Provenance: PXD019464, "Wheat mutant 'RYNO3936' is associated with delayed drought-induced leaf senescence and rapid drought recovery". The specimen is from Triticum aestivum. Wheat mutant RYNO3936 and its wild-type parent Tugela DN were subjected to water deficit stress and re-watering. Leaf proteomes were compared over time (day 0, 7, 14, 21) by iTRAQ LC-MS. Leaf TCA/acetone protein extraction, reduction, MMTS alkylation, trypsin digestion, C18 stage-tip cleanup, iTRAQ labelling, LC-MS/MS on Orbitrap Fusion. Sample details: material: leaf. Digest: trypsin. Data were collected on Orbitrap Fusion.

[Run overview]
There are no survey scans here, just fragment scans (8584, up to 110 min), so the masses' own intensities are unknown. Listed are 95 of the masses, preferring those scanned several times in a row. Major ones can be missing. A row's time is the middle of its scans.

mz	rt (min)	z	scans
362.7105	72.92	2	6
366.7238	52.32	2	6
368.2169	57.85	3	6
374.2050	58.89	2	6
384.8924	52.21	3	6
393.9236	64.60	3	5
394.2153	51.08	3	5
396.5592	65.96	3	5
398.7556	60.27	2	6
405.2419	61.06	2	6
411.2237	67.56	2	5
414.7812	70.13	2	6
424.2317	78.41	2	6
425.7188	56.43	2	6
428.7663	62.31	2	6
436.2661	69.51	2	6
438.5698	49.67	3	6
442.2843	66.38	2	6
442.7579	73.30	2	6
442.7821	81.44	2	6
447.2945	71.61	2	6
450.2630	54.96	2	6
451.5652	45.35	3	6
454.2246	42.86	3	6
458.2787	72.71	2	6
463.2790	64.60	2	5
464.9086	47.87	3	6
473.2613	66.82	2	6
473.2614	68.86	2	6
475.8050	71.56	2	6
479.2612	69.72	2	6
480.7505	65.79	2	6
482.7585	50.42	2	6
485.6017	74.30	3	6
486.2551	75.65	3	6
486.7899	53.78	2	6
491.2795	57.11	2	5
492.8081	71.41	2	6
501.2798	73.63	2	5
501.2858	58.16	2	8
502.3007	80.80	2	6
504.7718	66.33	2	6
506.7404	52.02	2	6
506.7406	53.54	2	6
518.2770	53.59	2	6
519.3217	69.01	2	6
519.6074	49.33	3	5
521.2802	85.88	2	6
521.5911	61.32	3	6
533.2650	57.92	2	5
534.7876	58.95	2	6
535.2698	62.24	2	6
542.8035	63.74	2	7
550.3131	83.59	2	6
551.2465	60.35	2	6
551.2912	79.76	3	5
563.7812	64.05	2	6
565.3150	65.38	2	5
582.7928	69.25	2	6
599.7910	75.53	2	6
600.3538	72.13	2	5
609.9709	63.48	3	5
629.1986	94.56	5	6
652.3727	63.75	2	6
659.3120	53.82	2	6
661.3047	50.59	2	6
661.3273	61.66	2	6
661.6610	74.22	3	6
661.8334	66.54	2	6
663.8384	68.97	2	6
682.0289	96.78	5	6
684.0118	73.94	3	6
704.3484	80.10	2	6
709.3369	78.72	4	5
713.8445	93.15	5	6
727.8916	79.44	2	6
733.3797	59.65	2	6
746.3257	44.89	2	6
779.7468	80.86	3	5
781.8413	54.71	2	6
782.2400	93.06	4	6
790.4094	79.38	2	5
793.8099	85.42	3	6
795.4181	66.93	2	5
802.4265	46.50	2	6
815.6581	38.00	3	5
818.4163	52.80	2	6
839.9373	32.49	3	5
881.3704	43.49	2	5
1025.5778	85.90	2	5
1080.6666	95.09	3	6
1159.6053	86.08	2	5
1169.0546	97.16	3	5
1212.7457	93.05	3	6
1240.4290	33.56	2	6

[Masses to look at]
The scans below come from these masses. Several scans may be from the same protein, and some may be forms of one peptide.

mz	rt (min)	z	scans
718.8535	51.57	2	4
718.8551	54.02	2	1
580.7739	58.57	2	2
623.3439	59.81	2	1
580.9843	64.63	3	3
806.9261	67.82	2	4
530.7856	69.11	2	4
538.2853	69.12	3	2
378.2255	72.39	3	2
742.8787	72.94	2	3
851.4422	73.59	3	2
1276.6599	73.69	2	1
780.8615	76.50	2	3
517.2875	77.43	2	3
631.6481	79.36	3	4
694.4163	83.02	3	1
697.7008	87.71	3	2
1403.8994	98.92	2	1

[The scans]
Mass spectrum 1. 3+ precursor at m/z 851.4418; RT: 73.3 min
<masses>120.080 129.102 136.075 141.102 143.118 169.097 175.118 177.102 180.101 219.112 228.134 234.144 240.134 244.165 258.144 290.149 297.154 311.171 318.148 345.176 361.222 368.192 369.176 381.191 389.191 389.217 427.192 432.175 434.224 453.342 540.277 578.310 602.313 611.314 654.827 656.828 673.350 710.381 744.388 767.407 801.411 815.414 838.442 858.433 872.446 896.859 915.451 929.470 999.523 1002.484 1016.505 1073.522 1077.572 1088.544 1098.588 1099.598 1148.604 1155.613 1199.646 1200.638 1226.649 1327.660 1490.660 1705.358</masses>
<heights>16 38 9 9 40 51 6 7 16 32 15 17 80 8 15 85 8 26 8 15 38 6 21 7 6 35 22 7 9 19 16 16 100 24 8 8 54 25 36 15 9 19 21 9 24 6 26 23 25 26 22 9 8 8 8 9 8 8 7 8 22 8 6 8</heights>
First choice: FAAVPSGGGAIAVGAPAAASGGAAAPAAESK (confidence 99%)
Peaks accounted for:
imm. F 120.08
y1-H2O 129.10
internal-AP-CO 141.10
internal-AP 169.10
b2 219.11
internal-AVG 228.13
y2 234.14
internal-APA 240.13
b3 290.15
internal-GAPA 297.15
internal-APAA 311.17
y3-H2O 345.18
a4 361.22
internal-PAAE 369.18
b4 389.22
internal-PSGGGA 427.19
y4 434.22
y6 602.31
y16-H2O 2+ 654.83
y7 673.35
y8 744.39
y10 872.45
y11 929.47
b12 999.52
y12 1016.51
b13 1098.59
b13 isotope 1099.60
b14 1155.61
b15 1226.65

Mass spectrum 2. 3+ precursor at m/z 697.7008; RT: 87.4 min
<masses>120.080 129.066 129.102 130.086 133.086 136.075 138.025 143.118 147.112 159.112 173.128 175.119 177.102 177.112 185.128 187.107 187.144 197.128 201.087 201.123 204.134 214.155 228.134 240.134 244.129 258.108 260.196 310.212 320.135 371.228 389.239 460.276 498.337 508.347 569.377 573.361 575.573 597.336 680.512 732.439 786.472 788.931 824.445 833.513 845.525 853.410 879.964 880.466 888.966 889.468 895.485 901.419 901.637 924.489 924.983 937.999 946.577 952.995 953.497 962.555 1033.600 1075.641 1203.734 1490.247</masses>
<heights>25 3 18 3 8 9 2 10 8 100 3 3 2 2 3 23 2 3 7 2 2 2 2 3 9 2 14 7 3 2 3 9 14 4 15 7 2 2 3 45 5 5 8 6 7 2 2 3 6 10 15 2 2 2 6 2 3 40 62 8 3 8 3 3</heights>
First choice: SVGAEADEEKLEFLLAELK (confidence 99%)
Peaks accounted for:
imm. F 120.08
internal-GA 129.07
y1-H2O 129.10
y1-NH3 130.09
y1 147.11
a2 159.11
internal-LA 185.13
b2 187.11
internal-AE 201.09
internal-VGA 228.13
b3 244.13
internal-GAE 258.11
y2 260.20
y3-H2O 371.23
y3 389.24
y4 460.28
y5 573.36
y13 2+ 788.93
y14 2+ 824.45
y7 833.51
y15-H2O 2+ 879.96
y15-H2O 2+ isotope 880.47
y15 2+ 888.97
y15 2+ isotope 889.47
y16 2+ 924.49
y17 2+ 953.00
y17 2+ isotope 953.50
y8 962.56
y9 1075.64
y10 1203.73

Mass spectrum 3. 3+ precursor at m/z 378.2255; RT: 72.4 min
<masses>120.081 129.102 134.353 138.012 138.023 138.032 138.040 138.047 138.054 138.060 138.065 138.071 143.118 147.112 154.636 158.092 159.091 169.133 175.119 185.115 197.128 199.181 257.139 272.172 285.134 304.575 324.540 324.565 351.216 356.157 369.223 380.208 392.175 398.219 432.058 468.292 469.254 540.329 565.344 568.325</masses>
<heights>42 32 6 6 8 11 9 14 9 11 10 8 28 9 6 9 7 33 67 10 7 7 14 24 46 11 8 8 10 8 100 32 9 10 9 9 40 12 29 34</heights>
First choice: HFLAVPVPPR (confidence 99%)
Peaks accounted for:
imm. F 120.08
y1-NH3 158.09
internal-VP-CO 169.13
y1 175.12
y3 2+ 185.12
internal-VP 197.13
a2 257.14
y2 272.17
b2 285.13
y3-H2O 351.22
y3 369.22
b3-H2O 380.21
b3 398.22
y4 468.29
b4 469.25
a5 540.33
y5 565.34
b5 568.33

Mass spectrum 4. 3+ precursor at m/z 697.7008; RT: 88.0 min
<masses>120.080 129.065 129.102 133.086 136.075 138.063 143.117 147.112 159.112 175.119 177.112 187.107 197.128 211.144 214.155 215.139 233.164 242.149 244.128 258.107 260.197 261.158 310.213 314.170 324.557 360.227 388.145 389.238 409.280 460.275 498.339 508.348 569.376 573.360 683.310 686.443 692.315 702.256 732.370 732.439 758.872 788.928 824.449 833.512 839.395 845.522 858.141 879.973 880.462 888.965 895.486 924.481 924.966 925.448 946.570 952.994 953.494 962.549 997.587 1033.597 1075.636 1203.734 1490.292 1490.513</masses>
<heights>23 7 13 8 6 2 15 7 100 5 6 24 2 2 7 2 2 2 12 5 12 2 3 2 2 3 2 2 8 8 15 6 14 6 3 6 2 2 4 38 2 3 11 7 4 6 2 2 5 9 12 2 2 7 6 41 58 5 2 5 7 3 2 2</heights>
Same precursor as scan 2. Recurring here: that scan's y8, y9, y10, y13 2+, y14 2+, y15 2+, y16 2+ and y17 2+.
First choice: SVGAEADEEKLEFLLAELK (confidence 99%)
Peaks accounted for:
imm. F 120.08
internal-GA 129.07
y1-H2O 129.10
y1 147.11
a2 159.11
b2 187.11
internal-FL-CO 233.16
b3 244.13
internal-GAE 258.11
y2 260.20
internal-FL 261.16
internal-LAE 314.17
y3 389.24
y4 460.28
y5 573.36
y6 686.44
y13 2+ 788.93
y14 2+ 824.45
y7 833.51
y15 2+ 888.97
y16 2+ 924.48
y17 2+ 952.99
y17 2+ isotope 953.49
y8 962.55
y9 1075.64
y10 1203.73

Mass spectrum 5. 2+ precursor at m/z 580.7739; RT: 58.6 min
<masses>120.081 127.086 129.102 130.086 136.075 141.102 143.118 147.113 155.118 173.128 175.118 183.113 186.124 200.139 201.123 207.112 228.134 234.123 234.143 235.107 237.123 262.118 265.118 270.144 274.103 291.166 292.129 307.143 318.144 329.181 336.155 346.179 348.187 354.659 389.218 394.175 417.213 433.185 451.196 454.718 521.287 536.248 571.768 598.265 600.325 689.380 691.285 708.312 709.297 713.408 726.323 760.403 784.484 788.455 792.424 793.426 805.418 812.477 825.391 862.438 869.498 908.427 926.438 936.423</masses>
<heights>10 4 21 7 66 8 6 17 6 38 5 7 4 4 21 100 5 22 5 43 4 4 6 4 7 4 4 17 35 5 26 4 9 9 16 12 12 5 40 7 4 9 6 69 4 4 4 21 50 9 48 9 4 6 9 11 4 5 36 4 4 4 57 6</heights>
First choice: AYTVQFGSC[+57.0215]K (confidence 99%)
Peaks accounted for:
imm. F 120.08
y1-H2O 129.10
y1-NH3 130.09
imm. Y 136.08
y1 147.11
internal-TV-CO 173.13
internal-TV-H2O 183.11
internal-VQ-CO 200.14
internal-TV 201.12
a2 207.11
internal-VQ 228.13
b2 235.11
internal-YT-CO 237.12
internal-YT 265.12
internal-FGS 292.13
y2 307.14
b3-H2O 318.14
internal-TVQ 329.18
b3 336.16
y6-H2O 2+ 354.66
y3 394.18
b4-H2O 417.21
y4-H2O 433.19
y4 451.20
y8-H2O 2+ 454.72
y9-H2O 2+ 536.25
precursor-H2O 2+ 571.77
y5 598.27
y6-H2O 708.31
y6-NH3 709.30
y6 726.32
y7 825.39
y8-H2O 908.43
y8 926.44

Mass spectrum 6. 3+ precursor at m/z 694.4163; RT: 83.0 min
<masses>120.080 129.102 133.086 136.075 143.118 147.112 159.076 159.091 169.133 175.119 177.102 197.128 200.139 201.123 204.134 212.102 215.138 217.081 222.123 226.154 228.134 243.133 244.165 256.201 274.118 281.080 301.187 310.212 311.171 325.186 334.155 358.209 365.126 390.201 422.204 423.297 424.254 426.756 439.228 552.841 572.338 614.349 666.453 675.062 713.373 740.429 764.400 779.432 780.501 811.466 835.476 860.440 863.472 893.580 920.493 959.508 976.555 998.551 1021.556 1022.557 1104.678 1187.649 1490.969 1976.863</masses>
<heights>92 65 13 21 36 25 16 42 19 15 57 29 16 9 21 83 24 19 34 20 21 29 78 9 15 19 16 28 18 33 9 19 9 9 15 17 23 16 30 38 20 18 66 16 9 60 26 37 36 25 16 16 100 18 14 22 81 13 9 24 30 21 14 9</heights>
First choice: no reliable match

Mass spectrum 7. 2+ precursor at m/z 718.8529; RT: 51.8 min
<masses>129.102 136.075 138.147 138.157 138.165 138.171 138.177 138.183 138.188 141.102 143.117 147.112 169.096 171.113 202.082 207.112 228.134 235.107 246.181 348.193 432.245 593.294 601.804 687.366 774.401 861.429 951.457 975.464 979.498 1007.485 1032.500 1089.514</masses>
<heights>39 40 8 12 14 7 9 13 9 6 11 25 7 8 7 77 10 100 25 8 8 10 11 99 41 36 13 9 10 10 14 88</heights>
First choice: AYLGGNSSPSAADVK (confidence 99%)
Peaks accounted for:
y1-H2O 129.10
imm. Y 136.08
internal-LG-CO 143.12
y1 147.11
internal-LG 171.11
internal-NS 202.08
a2 207.11
internal-LGG 228.13
b2 235.11
y2 246.18
b3 348.19
y4 432.25
y13-NH3 2+ 593.29
y13 2+ 601.80
y7 687.37
y8 774.40
y9 861.43
y10 975.46
y11 1032.50
y12 1089.51

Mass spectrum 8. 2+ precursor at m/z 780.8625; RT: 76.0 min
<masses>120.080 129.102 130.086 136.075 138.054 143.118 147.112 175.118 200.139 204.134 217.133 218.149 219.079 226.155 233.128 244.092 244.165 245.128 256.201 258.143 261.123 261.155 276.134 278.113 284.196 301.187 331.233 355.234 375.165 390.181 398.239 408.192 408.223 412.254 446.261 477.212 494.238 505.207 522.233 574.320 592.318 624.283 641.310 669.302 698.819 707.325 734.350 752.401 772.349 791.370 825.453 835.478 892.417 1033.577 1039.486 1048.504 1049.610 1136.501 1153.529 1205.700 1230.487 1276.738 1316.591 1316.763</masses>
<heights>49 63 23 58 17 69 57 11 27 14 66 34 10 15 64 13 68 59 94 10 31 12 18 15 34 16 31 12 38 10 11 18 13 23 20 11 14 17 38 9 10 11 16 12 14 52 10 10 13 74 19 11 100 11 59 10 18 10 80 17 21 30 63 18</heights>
First choice: FPYNFTGC[+57.0215]QDLAK (confidence 99%)
Peaks accounted for:
imm. F 120.08
y1-H2O 129.10
y1-NH3 130.09
imm. Y 136.08
y1 147.11
y2-H2O 200.14
a2 217.13
y2 218.15
internal-PY-CO 233.13
internal-QD 244.09
b2 245.13
internal-PY 261.12
internal-YN 278.11
y3 331.23
internal-PYN 375.17
b3-H2O 390.18
b3 408.19
y4 446.26
a4 494.24
b4-NH3 505.21
b4 522.23
y5 574.32
a5 641.31
b5 669.30
y12-NH3 2+ 698.82
y12 2+ 707.33
y6 734.35
precursor-NH3 2+ 772.35
y7 791.37
y8 892.42
y9 1039.49
y10-NH3 1136.50
y10 1153.53
b10 1230.49
y11 1316.59

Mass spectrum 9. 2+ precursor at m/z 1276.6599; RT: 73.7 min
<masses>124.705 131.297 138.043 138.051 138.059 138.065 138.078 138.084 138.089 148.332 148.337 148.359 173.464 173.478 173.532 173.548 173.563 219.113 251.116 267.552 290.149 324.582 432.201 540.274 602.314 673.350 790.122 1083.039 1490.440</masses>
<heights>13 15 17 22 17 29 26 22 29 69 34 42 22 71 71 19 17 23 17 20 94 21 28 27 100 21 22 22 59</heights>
Same neutral mass as scan 1, in a different charge state and at about the same time. Shared peaks include that scan's b2, b3, y6 and y7.
First choice: FAAVPSGGGAIAVGAPAAASGGAAAPAAESK (confidence 60%); alternatively something else (confidence 40%)
Peaks accounted for:
b2 219.11
b3 290.15
y6 602.31
y7 673.35

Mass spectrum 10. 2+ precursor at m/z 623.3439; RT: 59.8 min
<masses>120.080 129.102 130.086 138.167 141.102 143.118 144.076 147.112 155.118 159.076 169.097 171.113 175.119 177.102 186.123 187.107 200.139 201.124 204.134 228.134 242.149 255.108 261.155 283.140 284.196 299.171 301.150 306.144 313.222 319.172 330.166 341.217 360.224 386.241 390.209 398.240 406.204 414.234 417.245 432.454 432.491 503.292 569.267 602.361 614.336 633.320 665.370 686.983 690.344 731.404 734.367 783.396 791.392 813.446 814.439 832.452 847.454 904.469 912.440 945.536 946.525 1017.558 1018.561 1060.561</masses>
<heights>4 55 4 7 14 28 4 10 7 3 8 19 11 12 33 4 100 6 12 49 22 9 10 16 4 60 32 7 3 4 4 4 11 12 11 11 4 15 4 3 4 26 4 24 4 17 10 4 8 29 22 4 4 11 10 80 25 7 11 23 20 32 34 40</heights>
First choice: GKDITEVIASGR (confidence 99%)
Peaks accounted for:
b2-NH3 169.10
y1 175.12
b2 186.12
b3-H2O 283.14
internal-VIA 284.20
b3 301.15
y3 319.17
internal-DIT 330.17
a4 386.24
y4 390.21
b4 414.23
y5 503.29
y6 602.36
precursor-H2O 2+ 614.34
y7 731.40
y8-H2O 814.44
y8 832.45
y9 945.54
y10 1060.56

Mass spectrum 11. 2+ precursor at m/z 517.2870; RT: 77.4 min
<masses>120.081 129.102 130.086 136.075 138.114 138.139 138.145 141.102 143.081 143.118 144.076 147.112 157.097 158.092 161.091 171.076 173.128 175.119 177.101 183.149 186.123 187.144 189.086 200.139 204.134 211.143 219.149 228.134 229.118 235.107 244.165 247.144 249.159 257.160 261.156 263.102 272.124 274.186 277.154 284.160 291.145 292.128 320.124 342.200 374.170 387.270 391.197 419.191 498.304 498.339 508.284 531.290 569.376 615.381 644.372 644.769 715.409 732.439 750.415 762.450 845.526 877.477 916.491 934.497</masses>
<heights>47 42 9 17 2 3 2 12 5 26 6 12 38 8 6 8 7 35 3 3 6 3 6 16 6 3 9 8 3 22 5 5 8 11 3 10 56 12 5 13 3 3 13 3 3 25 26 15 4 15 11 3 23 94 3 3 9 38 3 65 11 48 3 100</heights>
First choice: VGDFVELVR (confidence 99%)
Peaks accounted for:
imm. F 120.08
a2 129.10
b2 157.10
y1-NH3 158.09
y1 175.12
internal-FV-CO 219.15
internal-VE 229.12
internal-DF-CO 235.11
internal-FV 247.14
y2-NH3 257.16
internal-DF 263.10
b3 272.12
y2 274.19
internal-GDF 320.12
internal-VEL 342.20
y3 387.27
a4 391.20
b4 419.19
y4-H2O 498.30
precursor-H2O 2+ 508.28
y5 615.38
y6 762.45
y7 877.48
y8-H2O 916.49
y8 934.50

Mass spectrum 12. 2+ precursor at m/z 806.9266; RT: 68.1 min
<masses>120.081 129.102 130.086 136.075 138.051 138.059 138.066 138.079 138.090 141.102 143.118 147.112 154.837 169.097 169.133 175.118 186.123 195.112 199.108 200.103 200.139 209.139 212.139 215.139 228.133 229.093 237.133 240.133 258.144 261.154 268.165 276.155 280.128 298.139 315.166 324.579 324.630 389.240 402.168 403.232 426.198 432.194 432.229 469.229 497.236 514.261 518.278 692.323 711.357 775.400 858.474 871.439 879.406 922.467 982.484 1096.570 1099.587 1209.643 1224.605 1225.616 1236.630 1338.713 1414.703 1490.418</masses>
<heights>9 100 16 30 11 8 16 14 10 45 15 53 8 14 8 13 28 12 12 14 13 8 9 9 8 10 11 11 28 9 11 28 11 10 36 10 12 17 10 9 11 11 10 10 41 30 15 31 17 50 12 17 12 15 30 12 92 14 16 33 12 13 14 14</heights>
First choice: KADAQPEEIIEIEK (confidence 99%)
Peaks accounted for:
y1-H2O 129.10
y1-NH3 130.09
y1 147.11
b2 200.14
y2-H2O 258.14
y2 276.16
b3-NH3 298.14
b3 315.17
y3 389.24
b8-H2O 2+ 426.20
internal-PEEI 469.23
b5-NH3 497.24
b5 514.26
y4 518.28
internal-PEEIIE 711.36
b9 982.48
y9 1099.59
y10-H2O 1209.64
b11 1224.61

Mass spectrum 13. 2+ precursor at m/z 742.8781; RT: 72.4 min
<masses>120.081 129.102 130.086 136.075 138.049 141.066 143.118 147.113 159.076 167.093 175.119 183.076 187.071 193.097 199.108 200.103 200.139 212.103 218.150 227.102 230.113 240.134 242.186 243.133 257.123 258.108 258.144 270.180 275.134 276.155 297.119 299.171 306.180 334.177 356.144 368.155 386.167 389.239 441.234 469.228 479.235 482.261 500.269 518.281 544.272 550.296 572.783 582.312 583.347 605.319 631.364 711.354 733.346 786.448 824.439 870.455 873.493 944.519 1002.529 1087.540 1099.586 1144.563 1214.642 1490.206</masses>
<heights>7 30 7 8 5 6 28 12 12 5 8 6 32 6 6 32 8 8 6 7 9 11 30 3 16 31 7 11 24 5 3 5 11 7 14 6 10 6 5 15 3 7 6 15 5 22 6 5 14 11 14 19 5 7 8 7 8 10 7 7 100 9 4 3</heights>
Relative to scan 12, the neutral mass is about 128.10 Da lighter. Recurring here: that scan's y1, y2, y3, y4 and y9. Moved by the same mass: that scan's b3 to 187.07 (b2 here), b5 to 386.17 (b4 here).
First choice: ADAQPEEIIEIEK (confidence 99%)
Peaks accounted for:
y1-H2O 129.10
y1-NH3 130.09
y1 147.11
a2 159.08
b2 187.07
internal-PE-CO 199.11
internal-AQ 200.10
internal-PE 227.10
a3 230.11
internal-EI 243.13
b3 258.11
y2-H2O 258.14
y2 276.16
internal-PEE 356.14
b4-H2O 368.16
b4 386.17
y3 389.24
internal-PEEI 469.23
y4-H2O 500.27
y4 518.28
y9 2+ 550.30
internal-PEEII 582.31
y10-H2O 2+ 605.32
y5 631.36
internal-PEEIIE 711.35
y7 873.49
y8 1002.53
y9 1099.59

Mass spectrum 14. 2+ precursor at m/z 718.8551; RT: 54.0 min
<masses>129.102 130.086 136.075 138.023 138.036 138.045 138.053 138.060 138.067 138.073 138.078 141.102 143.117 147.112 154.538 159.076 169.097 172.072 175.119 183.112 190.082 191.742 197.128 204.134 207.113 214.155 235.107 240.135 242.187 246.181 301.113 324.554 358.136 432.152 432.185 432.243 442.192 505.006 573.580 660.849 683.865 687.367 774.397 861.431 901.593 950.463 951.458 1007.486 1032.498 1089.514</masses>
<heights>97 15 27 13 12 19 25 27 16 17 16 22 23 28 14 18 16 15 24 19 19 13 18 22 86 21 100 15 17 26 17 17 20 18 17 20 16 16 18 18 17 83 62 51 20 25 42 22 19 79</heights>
The same precursor as scan 7, but 2 min later. Recurring here: that scan's y1, y2, y4, y7, y8, y9, y11 and y12.
First choice: AYLGGNSSPSAADVK (confidence 99%)
Peaks accounted for:
y1-H2O 129.10
y1-NH3 130.09
imm. Y 136.08
y1 147.11
internal-SA 159.08
internal-GN 172.07
a2 207.11
b2 235.11
y2 246.18
y4 432.24
internal-PSAAD 442.19
y7 687.37
y8 774.40
y9 861.43
y11 1032.50
y12 1089.51

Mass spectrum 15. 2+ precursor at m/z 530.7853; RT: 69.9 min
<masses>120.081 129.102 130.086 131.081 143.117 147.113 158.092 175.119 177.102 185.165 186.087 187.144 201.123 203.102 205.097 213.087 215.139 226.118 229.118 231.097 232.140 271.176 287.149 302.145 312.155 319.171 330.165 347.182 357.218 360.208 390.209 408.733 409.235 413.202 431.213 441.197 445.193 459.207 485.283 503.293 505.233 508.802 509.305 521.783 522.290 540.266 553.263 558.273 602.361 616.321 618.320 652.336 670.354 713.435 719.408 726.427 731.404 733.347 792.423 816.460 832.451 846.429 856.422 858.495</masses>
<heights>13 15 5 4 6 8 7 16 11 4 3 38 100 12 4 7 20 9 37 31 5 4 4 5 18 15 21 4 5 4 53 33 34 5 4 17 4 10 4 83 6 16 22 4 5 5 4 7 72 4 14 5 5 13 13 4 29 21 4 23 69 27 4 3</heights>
Compared with scan 10, this peptide measures about 185.12 Da lighter. The peaks in common include scan 10's y1, y3, y4, y5, y6, y7 and y8. Moved by the same mass: scan 10's b4 to 229.12 (b2 here).
First choice: DITEVIASGR (confidence 99%)
Peaks accounted for:
y1-NH3 158.09
y1 175.12
internal-IT-CO 187.14
a2 201.12
internal-TE-CO 203.10
internal-TE-H2O 213.09
internal-IT 215.14
b2 229.12
internal-TE 231.10
y2 232.14
y3-NH3 302.15
b3-H2O 312.16
y3 319.17
b3 330.17
y4 390.21
a4 431.21
b4-H2O 441.20
b4 459.21
y5-H2O 485.28
y5 503.29
precursor-H2O 2+ 521.78
precursor-H2O 2+ isotope 522.29
b5-H2O 540.27
b5 558.27
y6 602.36
y7 731.40
y8 832.45

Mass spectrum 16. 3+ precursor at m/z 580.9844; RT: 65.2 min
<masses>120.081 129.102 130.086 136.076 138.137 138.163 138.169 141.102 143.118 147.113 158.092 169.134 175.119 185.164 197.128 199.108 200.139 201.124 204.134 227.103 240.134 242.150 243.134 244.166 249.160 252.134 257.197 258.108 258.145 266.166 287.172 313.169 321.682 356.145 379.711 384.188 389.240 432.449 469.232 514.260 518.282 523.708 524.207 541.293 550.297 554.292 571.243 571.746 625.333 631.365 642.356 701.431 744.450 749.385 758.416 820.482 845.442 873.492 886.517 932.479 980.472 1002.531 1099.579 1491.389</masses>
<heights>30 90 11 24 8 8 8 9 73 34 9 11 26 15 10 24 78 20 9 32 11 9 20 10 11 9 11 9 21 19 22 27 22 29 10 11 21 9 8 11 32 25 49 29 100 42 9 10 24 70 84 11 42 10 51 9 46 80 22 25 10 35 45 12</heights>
Compared with scan 12, this peptide measures about 128.09 Da heavier. Recurring here: that scan's y1, y3, y4 and y9. Moved by the same mass: scan 12's b5 to 642.36 (b6 here).
First choice: KKADAQPEEIIEIEK (confidence 99%)
Peaks accounted for:
b2 2+ 129.10
y1-NH3 130.09
y1 147.11
internal-PE-CO 199.11
internal-KA 200.14
internal-PE 227.10
internal-EI 243.13
b2 257.20
internal-ADA 258.11
y2-H2O 258.15
b6-NH3 2+ 313.17
b6 2+ 321.68
internal-PEE 356.15
y3 389.24
internal-PEEI 469.23
y4 518.28
y9-H2O 2+ 541.29
y9 2+ 550.30
b6-NH3 625.33
y5 631.37
b6 642.36
y6 744.45
y7 873.49
b9-NH3 980.47
y8 1002.53
y9 1099.58

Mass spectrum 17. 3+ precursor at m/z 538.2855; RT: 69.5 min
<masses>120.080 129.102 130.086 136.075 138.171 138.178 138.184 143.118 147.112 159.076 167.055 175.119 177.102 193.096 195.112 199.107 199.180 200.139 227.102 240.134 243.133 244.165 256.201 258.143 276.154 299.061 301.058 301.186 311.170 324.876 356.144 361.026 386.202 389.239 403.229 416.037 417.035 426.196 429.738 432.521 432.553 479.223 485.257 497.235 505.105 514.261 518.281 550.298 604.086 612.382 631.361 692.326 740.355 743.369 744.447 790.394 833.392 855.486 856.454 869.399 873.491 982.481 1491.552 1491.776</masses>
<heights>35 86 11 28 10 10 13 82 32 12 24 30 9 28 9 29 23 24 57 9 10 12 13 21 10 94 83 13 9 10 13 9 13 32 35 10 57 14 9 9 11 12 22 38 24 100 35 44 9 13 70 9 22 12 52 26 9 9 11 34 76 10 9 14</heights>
The same neutral mass as scan 12, in a different charge state. Shared peaks include scan 12's b2, b5, b9, y1, y2, y3 and y4.
First choice: KADAQPEEIIEIEK (confidence 99%)
Peaks accounted for:
y1-H2O 129.10
y1-NH3 130.09
y1 147.11
b2 200.14
y2-H2O 258.14
y2 276.15
internal-PEE 356.14
b4 386.20
y3 389.24
b8-H2O 2+ 426.20
internal-EEII 485.26
b5-NH3 497.24
b5 514.26
y4 518.28
y9 2+ 550.30
y5 631.36
b7 740.36
y6 744.45
y7-H2O 855.49
b8 869.40
y7 873.49
b9 982.48

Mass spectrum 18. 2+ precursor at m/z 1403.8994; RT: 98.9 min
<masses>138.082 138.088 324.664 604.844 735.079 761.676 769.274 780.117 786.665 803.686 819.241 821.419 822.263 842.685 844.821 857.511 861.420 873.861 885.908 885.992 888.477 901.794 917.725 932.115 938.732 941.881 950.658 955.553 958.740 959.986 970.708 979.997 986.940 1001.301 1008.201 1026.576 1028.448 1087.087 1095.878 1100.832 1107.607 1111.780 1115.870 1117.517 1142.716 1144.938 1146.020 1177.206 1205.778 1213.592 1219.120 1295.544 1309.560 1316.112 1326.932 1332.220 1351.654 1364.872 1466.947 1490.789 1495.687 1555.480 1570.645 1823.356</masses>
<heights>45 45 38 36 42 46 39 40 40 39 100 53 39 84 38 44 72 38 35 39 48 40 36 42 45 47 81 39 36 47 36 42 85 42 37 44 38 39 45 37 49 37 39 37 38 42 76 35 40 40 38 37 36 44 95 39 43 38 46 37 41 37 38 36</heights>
First choice: no peptide assigned

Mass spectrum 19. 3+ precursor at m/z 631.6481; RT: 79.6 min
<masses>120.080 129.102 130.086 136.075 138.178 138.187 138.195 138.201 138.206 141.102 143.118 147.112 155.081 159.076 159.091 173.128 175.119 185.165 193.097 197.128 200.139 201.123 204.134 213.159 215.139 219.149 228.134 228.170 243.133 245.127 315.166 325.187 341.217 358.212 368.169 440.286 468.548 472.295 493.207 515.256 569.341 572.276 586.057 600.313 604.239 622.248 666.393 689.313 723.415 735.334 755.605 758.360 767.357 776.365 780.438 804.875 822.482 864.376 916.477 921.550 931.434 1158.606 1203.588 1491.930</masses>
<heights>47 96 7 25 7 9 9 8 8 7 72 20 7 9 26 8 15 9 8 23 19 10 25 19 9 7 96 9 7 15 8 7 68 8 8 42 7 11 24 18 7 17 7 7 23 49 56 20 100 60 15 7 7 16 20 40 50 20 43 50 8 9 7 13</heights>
First choice: KVPFITDDLEIEC[+57.0215]EGK (confidence 99%)
Peaks accounted for:
imm. F 120.08
y1-H2O 129.10
y1-NH3 130.09
y1 147.11
y2 204.13
b4-NH3 2+ 228.13
b2 228.17
y3-H2O 315.17
internal-PFI 358.21
y6 2+ 368.17
b4 472.30
y4 493.21
y5-H2O 604.24
y5 622.25
internal-PFITDD 689.31
y6 735.33
y7 864.38
b8 916.48
b10 1158.61

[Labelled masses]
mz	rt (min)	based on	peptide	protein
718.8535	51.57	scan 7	AYLGGNSSPSAADVK	Uncharacterized protein (A0A3B5Y2A7)
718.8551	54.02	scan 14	AYLGGNSSPSAADVK	Uncharacterized protein (A0A3B5Y2A7)
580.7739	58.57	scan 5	AYTVQFGSC[+57.0215]K	Photosystem I reaction center subunit N, chloroplastic (A0A9R1EPY3)
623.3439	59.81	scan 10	GKDITEVIASGR	Uncharacterized protein (A0A3B5Y2A7)
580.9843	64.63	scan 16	KKADAQPEEIIEIEK	Small ribosomal subunit protein bS20c (A0A9R1FL66)
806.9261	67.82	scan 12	KADAQPEEIIEIEK	Small ribosomal subunit protein bS20c (A0A9R1FL66)
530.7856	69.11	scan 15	DITEVIASGR	Uncharacterized protein (A0A3B5Y2A7)
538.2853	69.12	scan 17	KADAQPEEIIEIEK	Small ribosomal subunit protein bS20c (A0A9R1FL66)
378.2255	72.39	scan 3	HFLAVPVPPR	Small ribosomal subunit protein uS17c (A0A9R1E6Z5)
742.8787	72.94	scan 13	ADAQPEEIIEIEK	Small ribosomal subunit protein bS20c (A0A9R1FL66)
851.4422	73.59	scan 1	FAAVPSGGGAIAVGAPAAASGGAAAPAAESK	Uncharacterized protein (A0A3B5Y2A7)
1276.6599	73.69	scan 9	FAAVPSGGGAIAVGAPAAASGGAAAPAAESK (uncertain)	Uncharacterized protein (A0A3B5Y2A7), if the peptide is right
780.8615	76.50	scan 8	FPYNFTGC[+57.0215]QDLAK	Photosystem I reaction center subunit N, chloroplastic (A0A9R1EPY3)
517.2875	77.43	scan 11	VGDFVELVR	Small ribosomal subunit protein uS17c (A0A9R1E6Z5)
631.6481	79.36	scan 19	KVPFITDDLEIEC[+57.0215]EGK	Photosystem I reaction center subunit N, chloroplastic (A0A9R1EPY3)
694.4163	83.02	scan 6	no label	-
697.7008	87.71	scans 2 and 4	SVGAEADEEKLEFLLAELK	Uncharacterized protein (A0A3B5Y2A7)
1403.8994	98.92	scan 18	no label	-

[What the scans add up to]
- Scans 1, 2, 4, 7, 10, 14 and 15: 5 peptides of Uncharacterized protein (LOC123058077, A0A3B5Y2A7). These scans cover residues 10-24, 29-59 and 62-92 of its 113 residues. Scan 9 may belong here too.
- Scans 3 and 11: 2 peptides of Small ribosomal subunit protein uS17c (CFC21_020129, A0A9R1E6Z5). These scans cover residues 89-97 and 106-115 of its 145 residues.
- Scans 5, 8 and 19: 3 peptides of Photosystem I reaction center subunit N, chloroplastic (CAMPLR22A2D_LOCUS1000, A0A9R1EPY3). These scans cover residues 92-114 and 117-132 of its 145 residues.
- Scans 12, 13, 16 and 17: 3 peptides of Small ribosomal subunit protein bS20c (LOC123070582, A0A9R1FL66). These scans cover residues 120-134 of its 188 residues.